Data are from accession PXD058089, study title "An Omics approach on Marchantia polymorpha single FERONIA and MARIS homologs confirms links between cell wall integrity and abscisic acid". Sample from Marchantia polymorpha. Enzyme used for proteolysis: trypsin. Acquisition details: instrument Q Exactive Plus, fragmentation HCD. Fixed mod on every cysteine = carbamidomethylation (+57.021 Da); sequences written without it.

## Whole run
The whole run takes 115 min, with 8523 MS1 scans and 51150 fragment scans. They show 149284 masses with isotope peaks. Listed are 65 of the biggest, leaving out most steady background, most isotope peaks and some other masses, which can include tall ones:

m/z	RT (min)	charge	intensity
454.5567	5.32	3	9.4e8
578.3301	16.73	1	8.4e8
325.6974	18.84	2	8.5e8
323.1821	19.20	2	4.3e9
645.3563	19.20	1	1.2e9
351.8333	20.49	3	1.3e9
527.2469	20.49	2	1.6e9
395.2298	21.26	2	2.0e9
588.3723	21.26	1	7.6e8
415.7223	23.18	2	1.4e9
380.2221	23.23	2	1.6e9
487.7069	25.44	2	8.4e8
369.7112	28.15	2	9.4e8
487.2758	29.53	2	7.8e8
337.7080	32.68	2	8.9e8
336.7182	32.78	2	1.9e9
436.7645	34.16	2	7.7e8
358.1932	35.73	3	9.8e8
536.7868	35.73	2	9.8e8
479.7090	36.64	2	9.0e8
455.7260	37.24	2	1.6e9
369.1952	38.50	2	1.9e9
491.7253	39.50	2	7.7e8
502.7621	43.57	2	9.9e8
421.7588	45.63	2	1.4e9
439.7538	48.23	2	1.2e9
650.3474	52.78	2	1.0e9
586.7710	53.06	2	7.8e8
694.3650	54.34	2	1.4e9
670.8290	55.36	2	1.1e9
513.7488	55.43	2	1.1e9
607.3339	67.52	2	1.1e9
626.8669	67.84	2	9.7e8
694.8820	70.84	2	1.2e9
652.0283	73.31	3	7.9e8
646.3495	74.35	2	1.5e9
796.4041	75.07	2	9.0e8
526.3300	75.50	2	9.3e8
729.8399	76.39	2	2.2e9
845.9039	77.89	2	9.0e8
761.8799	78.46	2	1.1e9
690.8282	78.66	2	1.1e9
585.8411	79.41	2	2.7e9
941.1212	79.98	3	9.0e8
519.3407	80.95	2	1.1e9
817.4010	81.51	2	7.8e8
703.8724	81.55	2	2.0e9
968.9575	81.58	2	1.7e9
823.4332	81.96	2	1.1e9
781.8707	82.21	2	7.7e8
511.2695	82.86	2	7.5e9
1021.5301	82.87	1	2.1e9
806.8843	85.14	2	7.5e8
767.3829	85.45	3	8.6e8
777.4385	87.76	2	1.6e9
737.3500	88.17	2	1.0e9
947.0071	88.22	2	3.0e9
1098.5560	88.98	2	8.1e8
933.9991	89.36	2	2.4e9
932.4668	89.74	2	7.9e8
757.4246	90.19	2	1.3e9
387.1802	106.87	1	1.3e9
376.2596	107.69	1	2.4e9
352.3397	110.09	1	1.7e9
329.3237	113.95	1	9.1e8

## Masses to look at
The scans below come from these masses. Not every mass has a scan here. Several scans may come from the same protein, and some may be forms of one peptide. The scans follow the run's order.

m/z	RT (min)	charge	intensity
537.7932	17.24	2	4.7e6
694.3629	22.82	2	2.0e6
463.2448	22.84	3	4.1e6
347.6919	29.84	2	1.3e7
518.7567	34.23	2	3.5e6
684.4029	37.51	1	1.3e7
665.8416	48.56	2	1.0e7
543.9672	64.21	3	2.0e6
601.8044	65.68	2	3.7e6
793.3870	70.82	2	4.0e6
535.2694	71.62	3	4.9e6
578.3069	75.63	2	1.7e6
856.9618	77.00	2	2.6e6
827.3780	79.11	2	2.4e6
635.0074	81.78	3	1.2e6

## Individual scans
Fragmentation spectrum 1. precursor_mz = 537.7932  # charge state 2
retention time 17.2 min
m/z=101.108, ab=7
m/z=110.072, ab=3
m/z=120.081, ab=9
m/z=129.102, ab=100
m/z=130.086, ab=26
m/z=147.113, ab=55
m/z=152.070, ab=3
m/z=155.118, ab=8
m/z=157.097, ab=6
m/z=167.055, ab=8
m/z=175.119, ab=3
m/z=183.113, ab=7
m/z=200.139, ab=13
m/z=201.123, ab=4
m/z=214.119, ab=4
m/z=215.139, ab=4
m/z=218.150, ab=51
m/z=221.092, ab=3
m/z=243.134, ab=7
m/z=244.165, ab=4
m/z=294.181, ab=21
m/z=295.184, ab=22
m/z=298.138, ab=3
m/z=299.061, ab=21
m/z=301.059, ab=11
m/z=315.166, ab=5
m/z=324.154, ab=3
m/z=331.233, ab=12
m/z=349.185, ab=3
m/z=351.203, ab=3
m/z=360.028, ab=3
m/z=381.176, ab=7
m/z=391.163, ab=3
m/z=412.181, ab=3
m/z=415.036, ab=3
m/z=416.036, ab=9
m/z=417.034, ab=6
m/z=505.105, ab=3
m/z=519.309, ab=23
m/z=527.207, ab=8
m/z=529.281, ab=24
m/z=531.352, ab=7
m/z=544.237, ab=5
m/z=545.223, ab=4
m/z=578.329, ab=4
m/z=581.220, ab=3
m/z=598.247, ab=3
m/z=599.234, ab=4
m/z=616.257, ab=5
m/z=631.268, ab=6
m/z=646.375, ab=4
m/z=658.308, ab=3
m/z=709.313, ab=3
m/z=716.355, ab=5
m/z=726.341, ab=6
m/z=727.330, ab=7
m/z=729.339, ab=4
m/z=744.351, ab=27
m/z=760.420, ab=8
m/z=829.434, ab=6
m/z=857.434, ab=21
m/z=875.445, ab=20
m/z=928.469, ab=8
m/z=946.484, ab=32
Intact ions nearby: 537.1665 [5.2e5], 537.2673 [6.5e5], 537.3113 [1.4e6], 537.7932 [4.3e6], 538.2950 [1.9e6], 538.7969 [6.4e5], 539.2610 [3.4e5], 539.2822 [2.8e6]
Candidate sequences:
1. KADNDSLIAK (prob. 0.99)
Labelled peaks: 101.108 (a1) | 129.102 (y1-H2O) | 130.086 (y1-NH3) | 147.113 (y1) | 183.113 (b2-NH3) | 200.139 (b2) | 201.123 (y2-NH3) | 218.150 (y2) | 298.138 (b3-NH3) | 315.166 (b3) | 331.233 (y3) | 412.181 (b4-NH3) | 527.207 (b5-NH3) | 529.281 (prec-NH3^2+) | 531.352 (y5) | 544.237 (b5) | 631.268 (b6) | 646.375 (y6) | 716.355 (a7) | 726.341 (b7-H2O) | 727.330 (b7-NH3) | 744.351 (b7) | 760.420 (y7) | 857.434 (b8) | 875.445 (y8) | 928.469 (b9) | 946.484 (y9)

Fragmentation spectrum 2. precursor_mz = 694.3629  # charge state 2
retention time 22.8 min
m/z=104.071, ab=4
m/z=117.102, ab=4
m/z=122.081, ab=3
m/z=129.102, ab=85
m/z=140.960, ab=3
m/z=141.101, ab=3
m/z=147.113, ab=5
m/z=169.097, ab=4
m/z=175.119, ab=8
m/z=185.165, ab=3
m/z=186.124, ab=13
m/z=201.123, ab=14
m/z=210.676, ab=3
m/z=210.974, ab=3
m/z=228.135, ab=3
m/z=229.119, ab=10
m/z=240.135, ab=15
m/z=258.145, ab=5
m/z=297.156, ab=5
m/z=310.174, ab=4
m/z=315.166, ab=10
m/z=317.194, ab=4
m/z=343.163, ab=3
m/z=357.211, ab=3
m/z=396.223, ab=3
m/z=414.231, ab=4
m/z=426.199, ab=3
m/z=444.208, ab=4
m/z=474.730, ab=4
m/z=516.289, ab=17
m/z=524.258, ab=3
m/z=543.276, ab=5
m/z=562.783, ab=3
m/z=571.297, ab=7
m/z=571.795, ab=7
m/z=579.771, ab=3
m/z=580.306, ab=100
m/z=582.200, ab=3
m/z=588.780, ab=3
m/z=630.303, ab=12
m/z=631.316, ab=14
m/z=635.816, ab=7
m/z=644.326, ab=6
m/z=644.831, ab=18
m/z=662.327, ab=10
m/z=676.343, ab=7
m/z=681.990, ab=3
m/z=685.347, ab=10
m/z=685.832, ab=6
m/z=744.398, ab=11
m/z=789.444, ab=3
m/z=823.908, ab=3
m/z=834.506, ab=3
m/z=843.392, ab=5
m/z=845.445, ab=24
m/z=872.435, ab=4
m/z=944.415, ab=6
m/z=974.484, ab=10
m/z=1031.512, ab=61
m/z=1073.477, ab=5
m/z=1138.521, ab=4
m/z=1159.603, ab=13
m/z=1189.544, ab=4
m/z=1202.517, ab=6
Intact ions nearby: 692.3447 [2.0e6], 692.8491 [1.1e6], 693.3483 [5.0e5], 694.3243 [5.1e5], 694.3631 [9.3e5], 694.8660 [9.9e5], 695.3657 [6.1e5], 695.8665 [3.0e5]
Candidate sequences:
1. VEKGETIDQAAAR (prob. 0.99)
Labelled peaks: 175.119 (y1) | 186.124 (int. KG) | 201.123 (a2) | 229.119 (b2) | 240.135 (int. EK-H2O) | 258.145 (int. EK) | 297.156 (int. EKG-H2O) | 315.166 (int. EKG) | 317.194 (y3) | 357.211 (b3) | 396.223 (b4-H2O) | 414.231 (b4) | 444.208 (int. EKGE) | 516.289 (y5) | 543.276 (b5) | 562.783 (b11-H2O^2+) | 571.297 (y11-H2O^2+) | 571.795 (b11^2+) | 580.306 (y11^2+) | 631.316 (y6) | 635.816 (y12-H2O^2+) | 644.326 (b6) | 644.831 (y12^2+) | 685.347 (prec-H2O^2+) | 744.398 (y7) | 845.445 (y8) | 872.435 (b8) | 974.484 (y9) | 1031.512 (y10) | 1159.603 (y11)

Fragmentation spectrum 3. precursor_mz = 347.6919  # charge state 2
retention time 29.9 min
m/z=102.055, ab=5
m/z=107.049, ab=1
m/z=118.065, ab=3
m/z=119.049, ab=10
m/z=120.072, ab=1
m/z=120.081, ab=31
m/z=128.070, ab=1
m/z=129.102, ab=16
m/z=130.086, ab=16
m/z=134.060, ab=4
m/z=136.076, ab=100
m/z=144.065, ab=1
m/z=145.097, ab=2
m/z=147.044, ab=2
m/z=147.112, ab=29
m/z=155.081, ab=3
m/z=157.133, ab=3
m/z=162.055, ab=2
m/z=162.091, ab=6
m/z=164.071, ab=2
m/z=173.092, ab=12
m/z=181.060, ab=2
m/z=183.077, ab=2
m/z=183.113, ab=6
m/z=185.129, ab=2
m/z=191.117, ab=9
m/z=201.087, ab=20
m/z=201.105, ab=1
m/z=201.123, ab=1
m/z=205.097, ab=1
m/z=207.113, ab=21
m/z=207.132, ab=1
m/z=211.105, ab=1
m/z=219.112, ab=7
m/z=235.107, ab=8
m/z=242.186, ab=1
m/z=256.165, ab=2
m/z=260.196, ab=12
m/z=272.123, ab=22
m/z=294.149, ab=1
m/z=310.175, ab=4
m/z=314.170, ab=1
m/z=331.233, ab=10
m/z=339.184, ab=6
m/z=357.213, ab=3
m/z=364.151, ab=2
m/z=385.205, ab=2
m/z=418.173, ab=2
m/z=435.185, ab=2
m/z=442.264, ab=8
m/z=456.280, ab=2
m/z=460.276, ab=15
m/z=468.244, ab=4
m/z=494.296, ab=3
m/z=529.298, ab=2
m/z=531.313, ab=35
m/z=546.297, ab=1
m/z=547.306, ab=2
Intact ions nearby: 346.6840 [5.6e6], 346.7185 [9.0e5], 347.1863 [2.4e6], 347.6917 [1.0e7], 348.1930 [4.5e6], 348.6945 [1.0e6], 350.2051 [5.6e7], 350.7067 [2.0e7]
Candidate sequences: none found

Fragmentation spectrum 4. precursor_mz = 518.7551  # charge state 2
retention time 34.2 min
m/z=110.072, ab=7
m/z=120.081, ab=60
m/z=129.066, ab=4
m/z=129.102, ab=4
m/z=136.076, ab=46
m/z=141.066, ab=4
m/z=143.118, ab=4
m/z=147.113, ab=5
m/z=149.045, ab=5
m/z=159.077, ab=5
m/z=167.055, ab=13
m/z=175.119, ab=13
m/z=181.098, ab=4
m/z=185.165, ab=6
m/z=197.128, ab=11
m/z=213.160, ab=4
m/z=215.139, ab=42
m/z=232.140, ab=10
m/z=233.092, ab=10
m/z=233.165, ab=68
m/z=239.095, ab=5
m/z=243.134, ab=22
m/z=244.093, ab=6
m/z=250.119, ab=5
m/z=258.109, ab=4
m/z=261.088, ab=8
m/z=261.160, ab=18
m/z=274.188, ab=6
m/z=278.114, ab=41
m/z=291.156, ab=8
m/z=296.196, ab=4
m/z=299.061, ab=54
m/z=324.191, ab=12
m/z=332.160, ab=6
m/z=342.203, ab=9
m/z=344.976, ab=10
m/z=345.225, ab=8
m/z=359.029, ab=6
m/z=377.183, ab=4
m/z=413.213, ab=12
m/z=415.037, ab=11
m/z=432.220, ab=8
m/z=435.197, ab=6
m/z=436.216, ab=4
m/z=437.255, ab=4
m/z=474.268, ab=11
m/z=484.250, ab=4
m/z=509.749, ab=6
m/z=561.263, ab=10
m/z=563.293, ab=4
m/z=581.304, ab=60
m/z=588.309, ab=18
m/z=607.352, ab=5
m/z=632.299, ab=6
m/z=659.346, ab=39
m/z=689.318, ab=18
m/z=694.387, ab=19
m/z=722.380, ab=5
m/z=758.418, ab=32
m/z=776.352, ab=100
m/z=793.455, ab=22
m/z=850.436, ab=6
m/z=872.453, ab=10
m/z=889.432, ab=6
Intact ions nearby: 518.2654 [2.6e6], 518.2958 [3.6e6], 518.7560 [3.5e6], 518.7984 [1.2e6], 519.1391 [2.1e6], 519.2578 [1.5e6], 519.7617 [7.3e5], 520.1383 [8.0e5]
Candidate sequences:
1. FLSGAEAEGR (prob. 0.99)
Labelled peaks: 120.081 (imm(F)) | 175.119 (y1) | 232.140 (y2) | 233.165 (a2) | 258.109 (int. GAE) | 261.160 (b2) | 432.220 (y4) | 436.216 (y9-H2O^2+) | 509.749 (prec-H2O^2+) | 561.263 (y5) | 632.299 (y6) | 689.318 (y7) | 776.352 (y8) | 889.432 (y9)
Probable second peptide in the scan: EIVLPAHEK, charge 2, m/z 518.30; its peaks: 147.113 (y1) | 243.134 (b2) | 342.203 (b3) | 413.213 (y3) | 484.250 (y4) | 581.304 (y5) | 694.387 (y6) | 793.455 (y7)

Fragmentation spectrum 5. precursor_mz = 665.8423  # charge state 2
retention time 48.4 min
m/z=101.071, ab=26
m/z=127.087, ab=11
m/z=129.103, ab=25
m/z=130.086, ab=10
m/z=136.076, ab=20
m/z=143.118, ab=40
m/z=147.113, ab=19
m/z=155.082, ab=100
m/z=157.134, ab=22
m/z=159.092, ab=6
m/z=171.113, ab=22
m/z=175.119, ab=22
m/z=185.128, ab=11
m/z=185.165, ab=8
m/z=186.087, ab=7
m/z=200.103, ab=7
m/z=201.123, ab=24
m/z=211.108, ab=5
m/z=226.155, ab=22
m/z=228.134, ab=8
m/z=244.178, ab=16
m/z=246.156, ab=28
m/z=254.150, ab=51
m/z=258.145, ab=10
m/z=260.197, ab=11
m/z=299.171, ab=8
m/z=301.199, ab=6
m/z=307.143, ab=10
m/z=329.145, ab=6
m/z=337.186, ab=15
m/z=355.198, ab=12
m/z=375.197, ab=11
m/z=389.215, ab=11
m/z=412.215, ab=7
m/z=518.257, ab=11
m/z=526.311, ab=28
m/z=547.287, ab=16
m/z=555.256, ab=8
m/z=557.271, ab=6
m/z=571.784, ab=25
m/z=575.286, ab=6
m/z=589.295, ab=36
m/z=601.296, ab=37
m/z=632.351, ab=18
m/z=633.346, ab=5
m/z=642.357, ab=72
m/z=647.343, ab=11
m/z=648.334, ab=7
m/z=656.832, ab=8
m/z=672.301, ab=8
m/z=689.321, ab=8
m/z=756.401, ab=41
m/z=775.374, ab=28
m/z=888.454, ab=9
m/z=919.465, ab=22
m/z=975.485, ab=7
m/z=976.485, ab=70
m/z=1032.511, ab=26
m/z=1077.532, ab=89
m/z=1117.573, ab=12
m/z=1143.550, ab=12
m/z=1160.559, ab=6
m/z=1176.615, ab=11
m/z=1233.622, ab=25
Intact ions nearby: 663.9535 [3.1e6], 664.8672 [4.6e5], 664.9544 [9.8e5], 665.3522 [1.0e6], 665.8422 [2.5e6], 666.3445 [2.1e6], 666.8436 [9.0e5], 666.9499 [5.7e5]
Candidate sequences:
1. AVQGSLWAENQK (prob. 0.99)
Labelled peaks: 101.071 (imm(Q)) | 129.103 (y1-H2O) | 130.086 (y1-NH3) | 143.118 (a2) | 147.113 (y1) | 159.092 (imm(W)) | 171.113 (b2) | 258.145 (y2-NH3) | 299.171 (b3) | 389.215 (y3) | 518.257 (y4) | 571.784 (y10-H2O^2+) | 589.295 (y5) | 656.832 (prec-H2O^2+) | 775.374 (y6) | 888.454 (y7) | 975.485 (y8) | 1032.511 (y9) | 1143.550 (y10-NH3) | 1160.559 (y10)
Probable second peptide in the scan: PGVTGYNPAVEAR, charge 2, m/z 665.84; its peaks: 155.082 (b2) | 175.119 (y1) | 246.156 (y2) | 254.150 (b3) | 355.198 (b4) | 375.197 (y3) | 575.286 (b6) | 642.357 (y6) | 689.321 (b7) | 756.401 (y7) | 919.465 (y8) | 976.485 (y9) | 1077.532 (y10) | 1233.622 (y12)

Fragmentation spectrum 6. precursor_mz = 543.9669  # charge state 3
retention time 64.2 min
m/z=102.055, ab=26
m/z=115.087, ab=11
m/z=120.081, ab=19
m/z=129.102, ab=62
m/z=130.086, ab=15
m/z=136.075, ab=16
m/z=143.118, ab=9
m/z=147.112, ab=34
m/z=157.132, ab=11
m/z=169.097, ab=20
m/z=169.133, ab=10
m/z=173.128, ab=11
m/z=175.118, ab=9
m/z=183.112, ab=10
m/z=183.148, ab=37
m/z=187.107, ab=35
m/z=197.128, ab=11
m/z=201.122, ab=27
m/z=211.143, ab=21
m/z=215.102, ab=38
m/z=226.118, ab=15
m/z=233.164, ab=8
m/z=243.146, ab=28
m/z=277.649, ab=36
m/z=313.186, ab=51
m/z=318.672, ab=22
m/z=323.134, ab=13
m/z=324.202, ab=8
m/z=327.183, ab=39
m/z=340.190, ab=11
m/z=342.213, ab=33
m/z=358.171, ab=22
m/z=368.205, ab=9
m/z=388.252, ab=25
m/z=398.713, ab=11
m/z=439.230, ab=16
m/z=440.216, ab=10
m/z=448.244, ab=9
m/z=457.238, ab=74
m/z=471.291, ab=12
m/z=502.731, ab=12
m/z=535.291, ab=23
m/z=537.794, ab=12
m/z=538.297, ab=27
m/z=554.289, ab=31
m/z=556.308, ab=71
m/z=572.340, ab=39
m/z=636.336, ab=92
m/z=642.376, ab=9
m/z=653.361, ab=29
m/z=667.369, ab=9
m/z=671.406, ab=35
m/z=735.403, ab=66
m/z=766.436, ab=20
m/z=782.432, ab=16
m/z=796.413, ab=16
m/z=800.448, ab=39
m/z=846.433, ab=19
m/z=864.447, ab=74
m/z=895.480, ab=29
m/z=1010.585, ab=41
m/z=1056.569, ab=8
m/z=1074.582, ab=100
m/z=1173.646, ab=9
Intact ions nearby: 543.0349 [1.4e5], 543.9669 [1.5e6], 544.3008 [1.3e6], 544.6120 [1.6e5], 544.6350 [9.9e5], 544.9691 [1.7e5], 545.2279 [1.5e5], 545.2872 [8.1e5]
Candidate sequences:
1. VDNKVPIEVTM(ox)GALK (prob. 0.99)
Labelled peaks: 102.055 (imm(E)) | 129.102 (y1-H2O) | 130.086 (y1-NH3) | 147.112 (y1) | 169.133 (int. VP-CO) | 173.128 (int. VT-CO) | 183.112 (int. VT-H2O) | 183.148 (int. PI-CO) | 187.107 (a2) | 197.128 (int. VP) | 201.122 (int. VT) | 211.143 (int. PI) | 215.102 (b2) | 243.146 (int. NK) | 318.672 (y6^2+) | 327.183 (b6^2+) | 342.213 (int. NKV) | 358.171 (int. DNK) | 368.205 (y7^2+) | 388.252 (y4) | 439.230 (b4-H2O) | 440.216 (b4-NH3) | 448.244 (b8^2+) | 457.238 (b4) | 471.291 (y5-CH4SO) | 535.291 (y5) | 537.794 (y10^2+) | 556.308 (b5) | 572.340 (y6-CH4SO) | 636.336 (y6) | 642.376 (y12-H2O^2+) | 653.361 (b6) | 671.406 (y7-CH4SO) | 735.403 (y7) | 766.436 (b7) | 800.448 (y8-CH4SO) | 846.433 (y8-H2O) | 864.447 (y8) | 895.480 (b8) | 1010.585 (y10-CH4SO) | 1056.569 (y10-H2O) | 1074.582 (y10) | 1173.646 (y11)

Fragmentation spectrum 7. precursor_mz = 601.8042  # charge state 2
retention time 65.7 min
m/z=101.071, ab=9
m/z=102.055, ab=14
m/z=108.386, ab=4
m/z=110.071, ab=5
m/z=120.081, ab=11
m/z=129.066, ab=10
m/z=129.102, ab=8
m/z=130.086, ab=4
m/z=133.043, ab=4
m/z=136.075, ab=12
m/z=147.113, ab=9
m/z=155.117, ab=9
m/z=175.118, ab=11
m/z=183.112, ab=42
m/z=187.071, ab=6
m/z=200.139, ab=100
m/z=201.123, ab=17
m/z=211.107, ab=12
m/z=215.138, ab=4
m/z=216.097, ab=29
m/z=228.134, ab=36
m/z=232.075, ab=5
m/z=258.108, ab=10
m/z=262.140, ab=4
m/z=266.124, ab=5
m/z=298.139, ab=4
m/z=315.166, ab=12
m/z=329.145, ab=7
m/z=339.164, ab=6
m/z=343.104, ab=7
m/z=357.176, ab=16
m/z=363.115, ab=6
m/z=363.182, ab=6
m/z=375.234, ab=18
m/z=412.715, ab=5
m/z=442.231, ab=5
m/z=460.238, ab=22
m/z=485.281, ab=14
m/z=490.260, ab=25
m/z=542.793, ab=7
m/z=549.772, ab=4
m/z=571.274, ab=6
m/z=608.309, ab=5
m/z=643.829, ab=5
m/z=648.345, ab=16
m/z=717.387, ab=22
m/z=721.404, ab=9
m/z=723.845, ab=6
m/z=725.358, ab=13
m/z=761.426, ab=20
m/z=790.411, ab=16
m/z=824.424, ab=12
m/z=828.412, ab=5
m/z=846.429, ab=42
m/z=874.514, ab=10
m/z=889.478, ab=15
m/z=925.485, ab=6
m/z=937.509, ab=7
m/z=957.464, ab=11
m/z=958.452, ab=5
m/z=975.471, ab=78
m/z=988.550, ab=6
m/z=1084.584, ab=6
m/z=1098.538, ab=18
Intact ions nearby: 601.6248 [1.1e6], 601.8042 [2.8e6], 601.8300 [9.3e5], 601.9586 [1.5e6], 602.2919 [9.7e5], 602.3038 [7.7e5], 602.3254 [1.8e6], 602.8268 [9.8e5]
Candidate sequences:
1. NLEENIDSLR (prob. 0.99)
Labelled peaks: 102.055 (imm(E)) | 175.118 (y1) | 183.112 (int. SL-H2O) | 200.139 (a2) | 201.123 (int. SL) | 211.107 (b2-NH3) | 228.134 (b2) | 339.164 (b3-H2O) | 357.176 (b3) | 375.234 (y3) | 490.260 (y4) | 717.387 (y6) | 828.412 (y7-H2O) | 846.429 (y7) | 957.464 (y8-H2O) | 958.452 (y8-NH3) | 975.471 (y8)

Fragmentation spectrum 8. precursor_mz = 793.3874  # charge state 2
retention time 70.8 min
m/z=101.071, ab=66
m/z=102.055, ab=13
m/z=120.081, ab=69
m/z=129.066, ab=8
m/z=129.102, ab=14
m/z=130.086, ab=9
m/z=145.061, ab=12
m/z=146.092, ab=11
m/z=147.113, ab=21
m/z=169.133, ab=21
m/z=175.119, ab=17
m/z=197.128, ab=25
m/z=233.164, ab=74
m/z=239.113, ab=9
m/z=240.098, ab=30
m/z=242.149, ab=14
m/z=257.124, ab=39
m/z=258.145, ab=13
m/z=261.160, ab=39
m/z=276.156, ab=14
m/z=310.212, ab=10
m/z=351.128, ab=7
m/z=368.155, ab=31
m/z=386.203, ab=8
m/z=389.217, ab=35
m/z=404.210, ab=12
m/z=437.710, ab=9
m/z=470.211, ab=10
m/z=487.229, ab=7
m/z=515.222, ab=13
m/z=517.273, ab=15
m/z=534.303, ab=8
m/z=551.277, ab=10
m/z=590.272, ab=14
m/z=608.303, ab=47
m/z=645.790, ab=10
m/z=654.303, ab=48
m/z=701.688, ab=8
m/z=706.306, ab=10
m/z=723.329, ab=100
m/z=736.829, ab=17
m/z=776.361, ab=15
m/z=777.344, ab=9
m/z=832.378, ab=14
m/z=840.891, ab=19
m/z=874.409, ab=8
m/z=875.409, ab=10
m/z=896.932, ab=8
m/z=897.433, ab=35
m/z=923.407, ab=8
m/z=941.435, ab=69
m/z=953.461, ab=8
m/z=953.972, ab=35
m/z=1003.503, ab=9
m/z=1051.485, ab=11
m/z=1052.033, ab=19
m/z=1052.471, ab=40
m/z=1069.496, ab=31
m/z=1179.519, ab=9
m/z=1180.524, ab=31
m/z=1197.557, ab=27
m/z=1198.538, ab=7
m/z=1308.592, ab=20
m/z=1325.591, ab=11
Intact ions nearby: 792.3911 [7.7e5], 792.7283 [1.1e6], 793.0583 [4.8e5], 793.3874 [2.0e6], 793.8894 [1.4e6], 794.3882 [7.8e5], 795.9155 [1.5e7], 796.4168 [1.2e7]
Candidate sequences:
1. FLQQQFAN(deam)GFQEK (prob. 0.99)
Labelled peaks: 101.071 (imm(Q)) | 102.055 (imm(E)) | 120.081 (imm(F)) | 129.102 (y1-H2O) | 130.086 (y1-NH3) | 147.113 (y1) | 233.164 (a2) | 242.149 (int. LQ) | 257.124 (int. QQ) | 258.145 (y2-H2O) | 261.160 (b2) | 276.156 (y2) | 386.203 (y3-H2O) | 389.217 (b3) | 404.210 (y3) | 517.273 (b4) | 551.277 (y4) | 590.272 (y10-H2O^2+) | 608.303 (y5) | 654.303 (y11-H2O^2+) | 706.306 (y6-NH3) | 723.329 (y6) | 776.361 (y7-H2O) | 777.344 (y7-NH3) | 941.435 (y8) | 1051.485 (y9-H2O) | 1052.471 (y9-NH3) | 1069.496 (y9) | 1180.524 (y10-NH3) | 1197.557 (y10) | 1308.592 (y11-NH3) | 1325.591 (y11)

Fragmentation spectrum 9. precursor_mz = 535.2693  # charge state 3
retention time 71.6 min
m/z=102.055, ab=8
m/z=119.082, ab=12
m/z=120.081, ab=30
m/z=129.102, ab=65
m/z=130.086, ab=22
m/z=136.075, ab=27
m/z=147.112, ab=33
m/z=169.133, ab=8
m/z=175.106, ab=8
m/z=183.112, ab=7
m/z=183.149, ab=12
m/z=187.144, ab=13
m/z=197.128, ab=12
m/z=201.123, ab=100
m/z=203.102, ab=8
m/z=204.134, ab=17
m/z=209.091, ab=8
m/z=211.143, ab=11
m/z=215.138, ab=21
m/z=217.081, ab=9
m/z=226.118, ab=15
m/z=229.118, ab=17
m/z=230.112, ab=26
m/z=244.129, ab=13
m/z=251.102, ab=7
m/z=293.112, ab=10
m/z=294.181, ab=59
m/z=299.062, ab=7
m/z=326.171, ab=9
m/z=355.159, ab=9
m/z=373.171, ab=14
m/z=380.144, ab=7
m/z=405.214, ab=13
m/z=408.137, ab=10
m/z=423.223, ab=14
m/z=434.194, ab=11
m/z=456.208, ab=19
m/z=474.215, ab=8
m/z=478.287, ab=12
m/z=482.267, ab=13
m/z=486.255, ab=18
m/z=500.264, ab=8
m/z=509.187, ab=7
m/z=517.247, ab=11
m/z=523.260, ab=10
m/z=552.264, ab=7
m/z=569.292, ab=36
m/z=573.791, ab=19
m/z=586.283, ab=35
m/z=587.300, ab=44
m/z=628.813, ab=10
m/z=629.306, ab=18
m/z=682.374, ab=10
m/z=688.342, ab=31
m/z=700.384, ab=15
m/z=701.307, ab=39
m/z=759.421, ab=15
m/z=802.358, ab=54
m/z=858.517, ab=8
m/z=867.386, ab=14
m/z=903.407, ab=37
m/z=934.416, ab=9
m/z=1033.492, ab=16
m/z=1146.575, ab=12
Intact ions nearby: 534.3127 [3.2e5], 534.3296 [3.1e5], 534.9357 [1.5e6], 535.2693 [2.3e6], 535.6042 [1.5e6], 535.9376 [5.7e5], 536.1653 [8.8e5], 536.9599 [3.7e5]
Candidate sequences: not identified

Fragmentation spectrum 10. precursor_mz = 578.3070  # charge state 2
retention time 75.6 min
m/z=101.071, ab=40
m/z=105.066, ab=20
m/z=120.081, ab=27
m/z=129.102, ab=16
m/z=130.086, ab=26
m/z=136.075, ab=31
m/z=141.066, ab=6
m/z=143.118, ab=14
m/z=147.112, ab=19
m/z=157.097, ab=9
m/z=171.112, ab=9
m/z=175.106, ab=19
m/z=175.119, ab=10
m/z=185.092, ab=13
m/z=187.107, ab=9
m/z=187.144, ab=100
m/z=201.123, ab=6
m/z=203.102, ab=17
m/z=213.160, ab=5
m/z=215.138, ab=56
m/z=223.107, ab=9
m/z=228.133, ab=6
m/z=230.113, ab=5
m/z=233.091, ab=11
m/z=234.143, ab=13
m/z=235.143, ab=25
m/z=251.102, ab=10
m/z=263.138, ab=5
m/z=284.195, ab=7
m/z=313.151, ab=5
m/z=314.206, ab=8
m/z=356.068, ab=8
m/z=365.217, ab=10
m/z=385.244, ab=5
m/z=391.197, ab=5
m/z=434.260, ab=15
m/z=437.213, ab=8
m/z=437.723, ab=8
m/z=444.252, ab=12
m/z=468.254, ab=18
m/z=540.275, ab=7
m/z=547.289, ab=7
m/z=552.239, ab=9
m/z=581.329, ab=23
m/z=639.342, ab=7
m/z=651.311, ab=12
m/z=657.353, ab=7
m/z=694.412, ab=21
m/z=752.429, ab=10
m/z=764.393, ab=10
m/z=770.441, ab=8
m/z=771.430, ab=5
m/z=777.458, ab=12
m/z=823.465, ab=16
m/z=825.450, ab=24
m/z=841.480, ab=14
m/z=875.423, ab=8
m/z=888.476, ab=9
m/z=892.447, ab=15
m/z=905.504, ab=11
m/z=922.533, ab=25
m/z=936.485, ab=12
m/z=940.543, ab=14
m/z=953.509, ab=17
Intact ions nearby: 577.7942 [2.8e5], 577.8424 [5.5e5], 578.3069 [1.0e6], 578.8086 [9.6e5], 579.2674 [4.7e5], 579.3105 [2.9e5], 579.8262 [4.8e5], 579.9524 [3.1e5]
Candidate sequences:
1. TTQMLFSLSK (prob. 0.99)
Labelled peaks: 101.071 (imm(Q)) | 120.081 (imm(F)) | 129.102 (y1-H2O) | 130.086 (y1-NH3) | 147.112 (y1) | 175.106 (a2) | 185.092 (b2-H2O) | 203.102 (b2) | 234.143 (y2) | 313.151 (b3-H2O) | 434.260 (y4) | 468.254 (y8-H2O^2+) | 581.329 (y5) | 694.412 (y6) | 825.450 (y7) | 936.485 (y8-NH3) | 953.509 (y8)

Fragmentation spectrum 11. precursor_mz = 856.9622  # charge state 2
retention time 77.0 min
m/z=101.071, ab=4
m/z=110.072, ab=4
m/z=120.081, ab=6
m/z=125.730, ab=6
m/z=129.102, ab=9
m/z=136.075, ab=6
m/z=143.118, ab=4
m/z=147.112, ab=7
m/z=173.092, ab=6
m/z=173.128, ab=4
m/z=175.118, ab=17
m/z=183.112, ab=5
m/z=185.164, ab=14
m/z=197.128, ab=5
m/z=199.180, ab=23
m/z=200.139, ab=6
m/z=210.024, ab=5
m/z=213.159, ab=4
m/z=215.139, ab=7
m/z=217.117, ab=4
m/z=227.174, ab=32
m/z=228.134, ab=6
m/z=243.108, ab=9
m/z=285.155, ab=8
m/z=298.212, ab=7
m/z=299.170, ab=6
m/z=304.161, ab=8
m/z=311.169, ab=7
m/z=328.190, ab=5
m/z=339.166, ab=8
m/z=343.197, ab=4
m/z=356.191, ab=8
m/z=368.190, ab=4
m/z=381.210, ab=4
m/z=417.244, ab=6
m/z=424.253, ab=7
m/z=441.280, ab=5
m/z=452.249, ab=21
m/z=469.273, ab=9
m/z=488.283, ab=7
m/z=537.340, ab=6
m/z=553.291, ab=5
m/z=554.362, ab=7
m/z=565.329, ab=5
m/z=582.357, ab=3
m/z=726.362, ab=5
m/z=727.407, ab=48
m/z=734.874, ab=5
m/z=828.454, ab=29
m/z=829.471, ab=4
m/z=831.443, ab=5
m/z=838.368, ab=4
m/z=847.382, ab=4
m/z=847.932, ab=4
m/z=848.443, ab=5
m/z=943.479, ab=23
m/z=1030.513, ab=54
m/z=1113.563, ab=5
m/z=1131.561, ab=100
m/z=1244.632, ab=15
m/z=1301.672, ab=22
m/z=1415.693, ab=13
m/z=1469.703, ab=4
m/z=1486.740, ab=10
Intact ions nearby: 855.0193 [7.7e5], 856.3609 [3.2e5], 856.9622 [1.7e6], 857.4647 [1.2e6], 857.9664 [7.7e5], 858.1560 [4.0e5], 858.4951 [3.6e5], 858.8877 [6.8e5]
Candidate sequences:
1. LLANGLTSDTPAAAIER (prob. 0.99)
Labelled peaks: 175.118 (y1) | 197.128 (int. LT-H2O) | 199.180 (a2) | 215.139 (int. LT) | 227.174 (b2) | 243.108 (int. ANG) | 285.155 (int. NGL) | 298.212 (b3) | 299.170 (int. LAN) | 304.161 (y2) | 311.169 (int. PAAA) | 356.191 (int. LANG) | 417.244 (y3) | 424.253 (int. PAAAI) | 441.280 (a5) | 452.249 (b5-NH3) | 469.273 (b5) | 488.283 (y4) | 554.362 (a6) | 565.329 (b6-NH3) | 582.357 (b6) | 727.407 (y7) | 734.874 (y15-H2O^2+) | 828.454 (y8) | 848.443 (prec-NH3^2+) | 943.479 (y9) | 1030.513 (y10) | 1131.561 (y11) | 1244.632 (y12) | 1301.672 (y13) | 1469.703 (y15-NH3) | 1486.740 (y15)

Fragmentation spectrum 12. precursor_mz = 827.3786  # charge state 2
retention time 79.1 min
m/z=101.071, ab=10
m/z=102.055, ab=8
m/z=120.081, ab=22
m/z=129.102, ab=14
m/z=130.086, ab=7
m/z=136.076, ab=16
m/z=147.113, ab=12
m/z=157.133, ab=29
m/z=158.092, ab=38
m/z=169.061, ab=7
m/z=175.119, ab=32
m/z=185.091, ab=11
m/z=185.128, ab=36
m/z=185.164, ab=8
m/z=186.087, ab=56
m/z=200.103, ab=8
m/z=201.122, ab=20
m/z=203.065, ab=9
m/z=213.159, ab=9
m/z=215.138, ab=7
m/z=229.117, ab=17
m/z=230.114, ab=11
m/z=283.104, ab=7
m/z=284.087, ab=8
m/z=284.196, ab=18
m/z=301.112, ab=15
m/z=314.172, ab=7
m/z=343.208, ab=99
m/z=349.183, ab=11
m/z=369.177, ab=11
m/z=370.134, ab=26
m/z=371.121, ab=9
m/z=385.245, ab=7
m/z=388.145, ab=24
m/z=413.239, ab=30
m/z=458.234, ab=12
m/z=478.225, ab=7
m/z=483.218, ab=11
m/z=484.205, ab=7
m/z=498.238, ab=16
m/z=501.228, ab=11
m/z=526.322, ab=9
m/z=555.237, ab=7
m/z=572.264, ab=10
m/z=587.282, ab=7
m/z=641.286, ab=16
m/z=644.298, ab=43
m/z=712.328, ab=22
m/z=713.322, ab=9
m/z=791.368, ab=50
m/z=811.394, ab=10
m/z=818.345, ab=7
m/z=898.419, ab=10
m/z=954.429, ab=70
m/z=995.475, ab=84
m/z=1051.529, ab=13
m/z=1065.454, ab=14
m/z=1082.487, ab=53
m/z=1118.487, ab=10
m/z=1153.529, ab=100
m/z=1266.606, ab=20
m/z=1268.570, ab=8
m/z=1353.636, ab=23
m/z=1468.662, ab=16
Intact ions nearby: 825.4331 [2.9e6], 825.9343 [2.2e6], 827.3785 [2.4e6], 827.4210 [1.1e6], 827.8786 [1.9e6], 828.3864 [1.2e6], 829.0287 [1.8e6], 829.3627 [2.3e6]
Candidate sequences:
1. NADSLAQYFGEDPAR (prob. 0.99)
Labelled peaks: 101.071 (imm(Q)) | 102.055 (imm(E)) | 120.081 (imm(F)) | 136.076 (imm(Y)) | 157.133 (int. LA-CO) | 158.092 (a2) | 169.061 (b2-NH3) | 175.119 (y1) | 185.128 (int. LA) | 186.087 (b2) | 200.103 (int. AQ) | 201.122 (int. SL) | 203.065 (int. DS) | 283.104 (b3-H2O) | 284.087 (b3-NH3) | 301.112 (b3) | 343.208 (y3) | 370.134 (b4-H2O) | 371.121 (b4-NH3) | 388.145 (b4) | 458.234 (y4) | 483.218 (b5-H2O) | 484.205 (b5-NH3) | 501.228 (b5) | 555.237 (b6-NH3) | 572.264 (b6) | 587.282 (y5) | 644.298 (y6) | 791.368 (y7) | 954.429 (y8) | 1065.454 (y9-NH3) | 1082.487 (y9) | 1153.529 (y10) | 1266.606 (y11) | 1353.636 (y12) | 1468.662 (y13)

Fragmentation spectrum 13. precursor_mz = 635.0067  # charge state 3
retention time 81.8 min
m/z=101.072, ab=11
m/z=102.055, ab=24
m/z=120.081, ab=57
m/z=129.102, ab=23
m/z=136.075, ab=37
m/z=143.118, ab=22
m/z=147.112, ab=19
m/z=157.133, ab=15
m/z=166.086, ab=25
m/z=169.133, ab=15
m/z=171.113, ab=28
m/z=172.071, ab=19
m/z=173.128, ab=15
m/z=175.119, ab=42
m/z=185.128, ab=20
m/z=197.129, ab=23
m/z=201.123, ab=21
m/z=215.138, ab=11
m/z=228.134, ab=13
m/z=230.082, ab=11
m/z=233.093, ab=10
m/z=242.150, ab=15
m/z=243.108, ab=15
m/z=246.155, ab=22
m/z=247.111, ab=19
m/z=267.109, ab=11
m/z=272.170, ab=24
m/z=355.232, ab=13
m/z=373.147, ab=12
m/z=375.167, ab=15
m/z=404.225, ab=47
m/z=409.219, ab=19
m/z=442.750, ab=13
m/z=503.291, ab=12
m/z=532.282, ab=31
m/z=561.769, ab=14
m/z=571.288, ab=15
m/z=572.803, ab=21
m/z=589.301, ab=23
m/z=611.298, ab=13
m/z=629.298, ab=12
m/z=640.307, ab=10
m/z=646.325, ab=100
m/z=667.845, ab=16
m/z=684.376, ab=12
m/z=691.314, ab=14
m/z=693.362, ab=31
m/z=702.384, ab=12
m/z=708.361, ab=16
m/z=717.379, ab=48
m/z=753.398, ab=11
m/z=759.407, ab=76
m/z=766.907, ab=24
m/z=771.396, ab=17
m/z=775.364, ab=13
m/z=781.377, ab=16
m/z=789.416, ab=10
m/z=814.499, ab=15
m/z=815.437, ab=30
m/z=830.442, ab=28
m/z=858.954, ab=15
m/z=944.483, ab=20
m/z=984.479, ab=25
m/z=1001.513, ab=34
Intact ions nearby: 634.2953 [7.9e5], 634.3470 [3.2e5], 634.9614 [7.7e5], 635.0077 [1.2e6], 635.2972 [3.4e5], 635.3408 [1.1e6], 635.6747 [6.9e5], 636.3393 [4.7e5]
Candidate sequences:
1. VM(ox)QTILSLGNALNQGTAR (prob. 0.99)
Labelled peaks: 101.072 (imm(Q)) | 175.119 (y1) | 243.108 (int. GNA) | 246.155 (y2) | 247.111 (b2) | 375.167 (b3) | 404.225 (y4) | 532.282 (y5) | 571.288 (b5-H2O) | 589.301 (b5) | 629.298 (y6-NH3) | 646.325 (y6) | 684.376 (b6-H2O) | 702.384 (b6) | 759.407 (y7) | 789.416 (b7) | 830.442 (y8) | 944.483 (y9) | 984.479 (y10-NH3) | 1001.513 (y10)

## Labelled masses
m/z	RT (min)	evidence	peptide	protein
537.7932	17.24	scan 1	KADNDSLIAK	Formin-like protein (A0AAF6B9B3)
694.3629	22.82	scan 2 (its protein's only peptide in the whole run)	VEKGETIDQAAAR	Oxidized purine nucleoside triphosphate hydrolase (A0A176W0Z9) (rests on one peptide)
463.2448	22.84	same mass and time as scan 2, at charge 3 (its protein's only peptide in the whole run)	VEKGETIDQAAAR	Oxidized purine nucleoside triphosphate hydrolase (A0A176W0Z9) (rests on one peptide)
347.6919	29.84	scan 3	unlabelled	-
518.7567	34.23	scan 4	FLSGAEAEGR	Formin-like protein (A0AAF6B9B3)
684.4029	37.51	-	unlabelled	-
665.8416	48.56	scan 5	AVQGSLWAENQK	Formin-like protein (A0AAF6B9B3)
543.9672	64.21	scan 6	VDNKVPIEVTM(ox)GALK	NADP-dependent oxidoreductase domain-containing protein (A0A176WNC9)
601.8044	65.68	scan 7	NLEENIDSLR	NADP-dependent oxidoreductase domain-containing protein (A0A176WNC9)
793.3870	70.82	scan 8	FLQQQFAN(deam)GFQEK	Formin-like protein (A0AAF6B9B3)
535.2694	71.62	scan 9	unlabelled	-
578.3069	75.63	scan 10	TTQMLFSLSK	Formin-like protein (A0AAF6B9B3)
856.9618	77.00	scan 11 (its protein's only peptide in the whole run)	LLANGLTSDTPAAAIER	uroporphyrinogen-III C-methyltransferase (A0AAF6B6L7) (rests on one peptide)
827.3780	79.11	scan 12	NADSLAQYFGEDPAR	Formin-like protein (A0AAF6B9B3)
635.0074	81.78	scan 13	VM(ox)QTILSLGNALNQGTAR	Formin-like protein (A0AAF6B9B3)

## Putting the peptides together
- Scans 1, 4, 5, 8, 10, 12 and 13: 7 peptides of Formin-like protein (Mp_4g12830, A0AAF6B9B3). These scans cover residues 240-249, 388-400, 709-720, 893-910, 1010-1019, 1031-1045 and 1098-1107 of its 1119 residues.
- Scans 6 and 7: 2 peptides of NADP-dependent oxidoreductase domain-containing protein (AXG93_2891s1560, A0A176WNC9). These scans cover residues 126-140 and 281-290 of its 333 residues.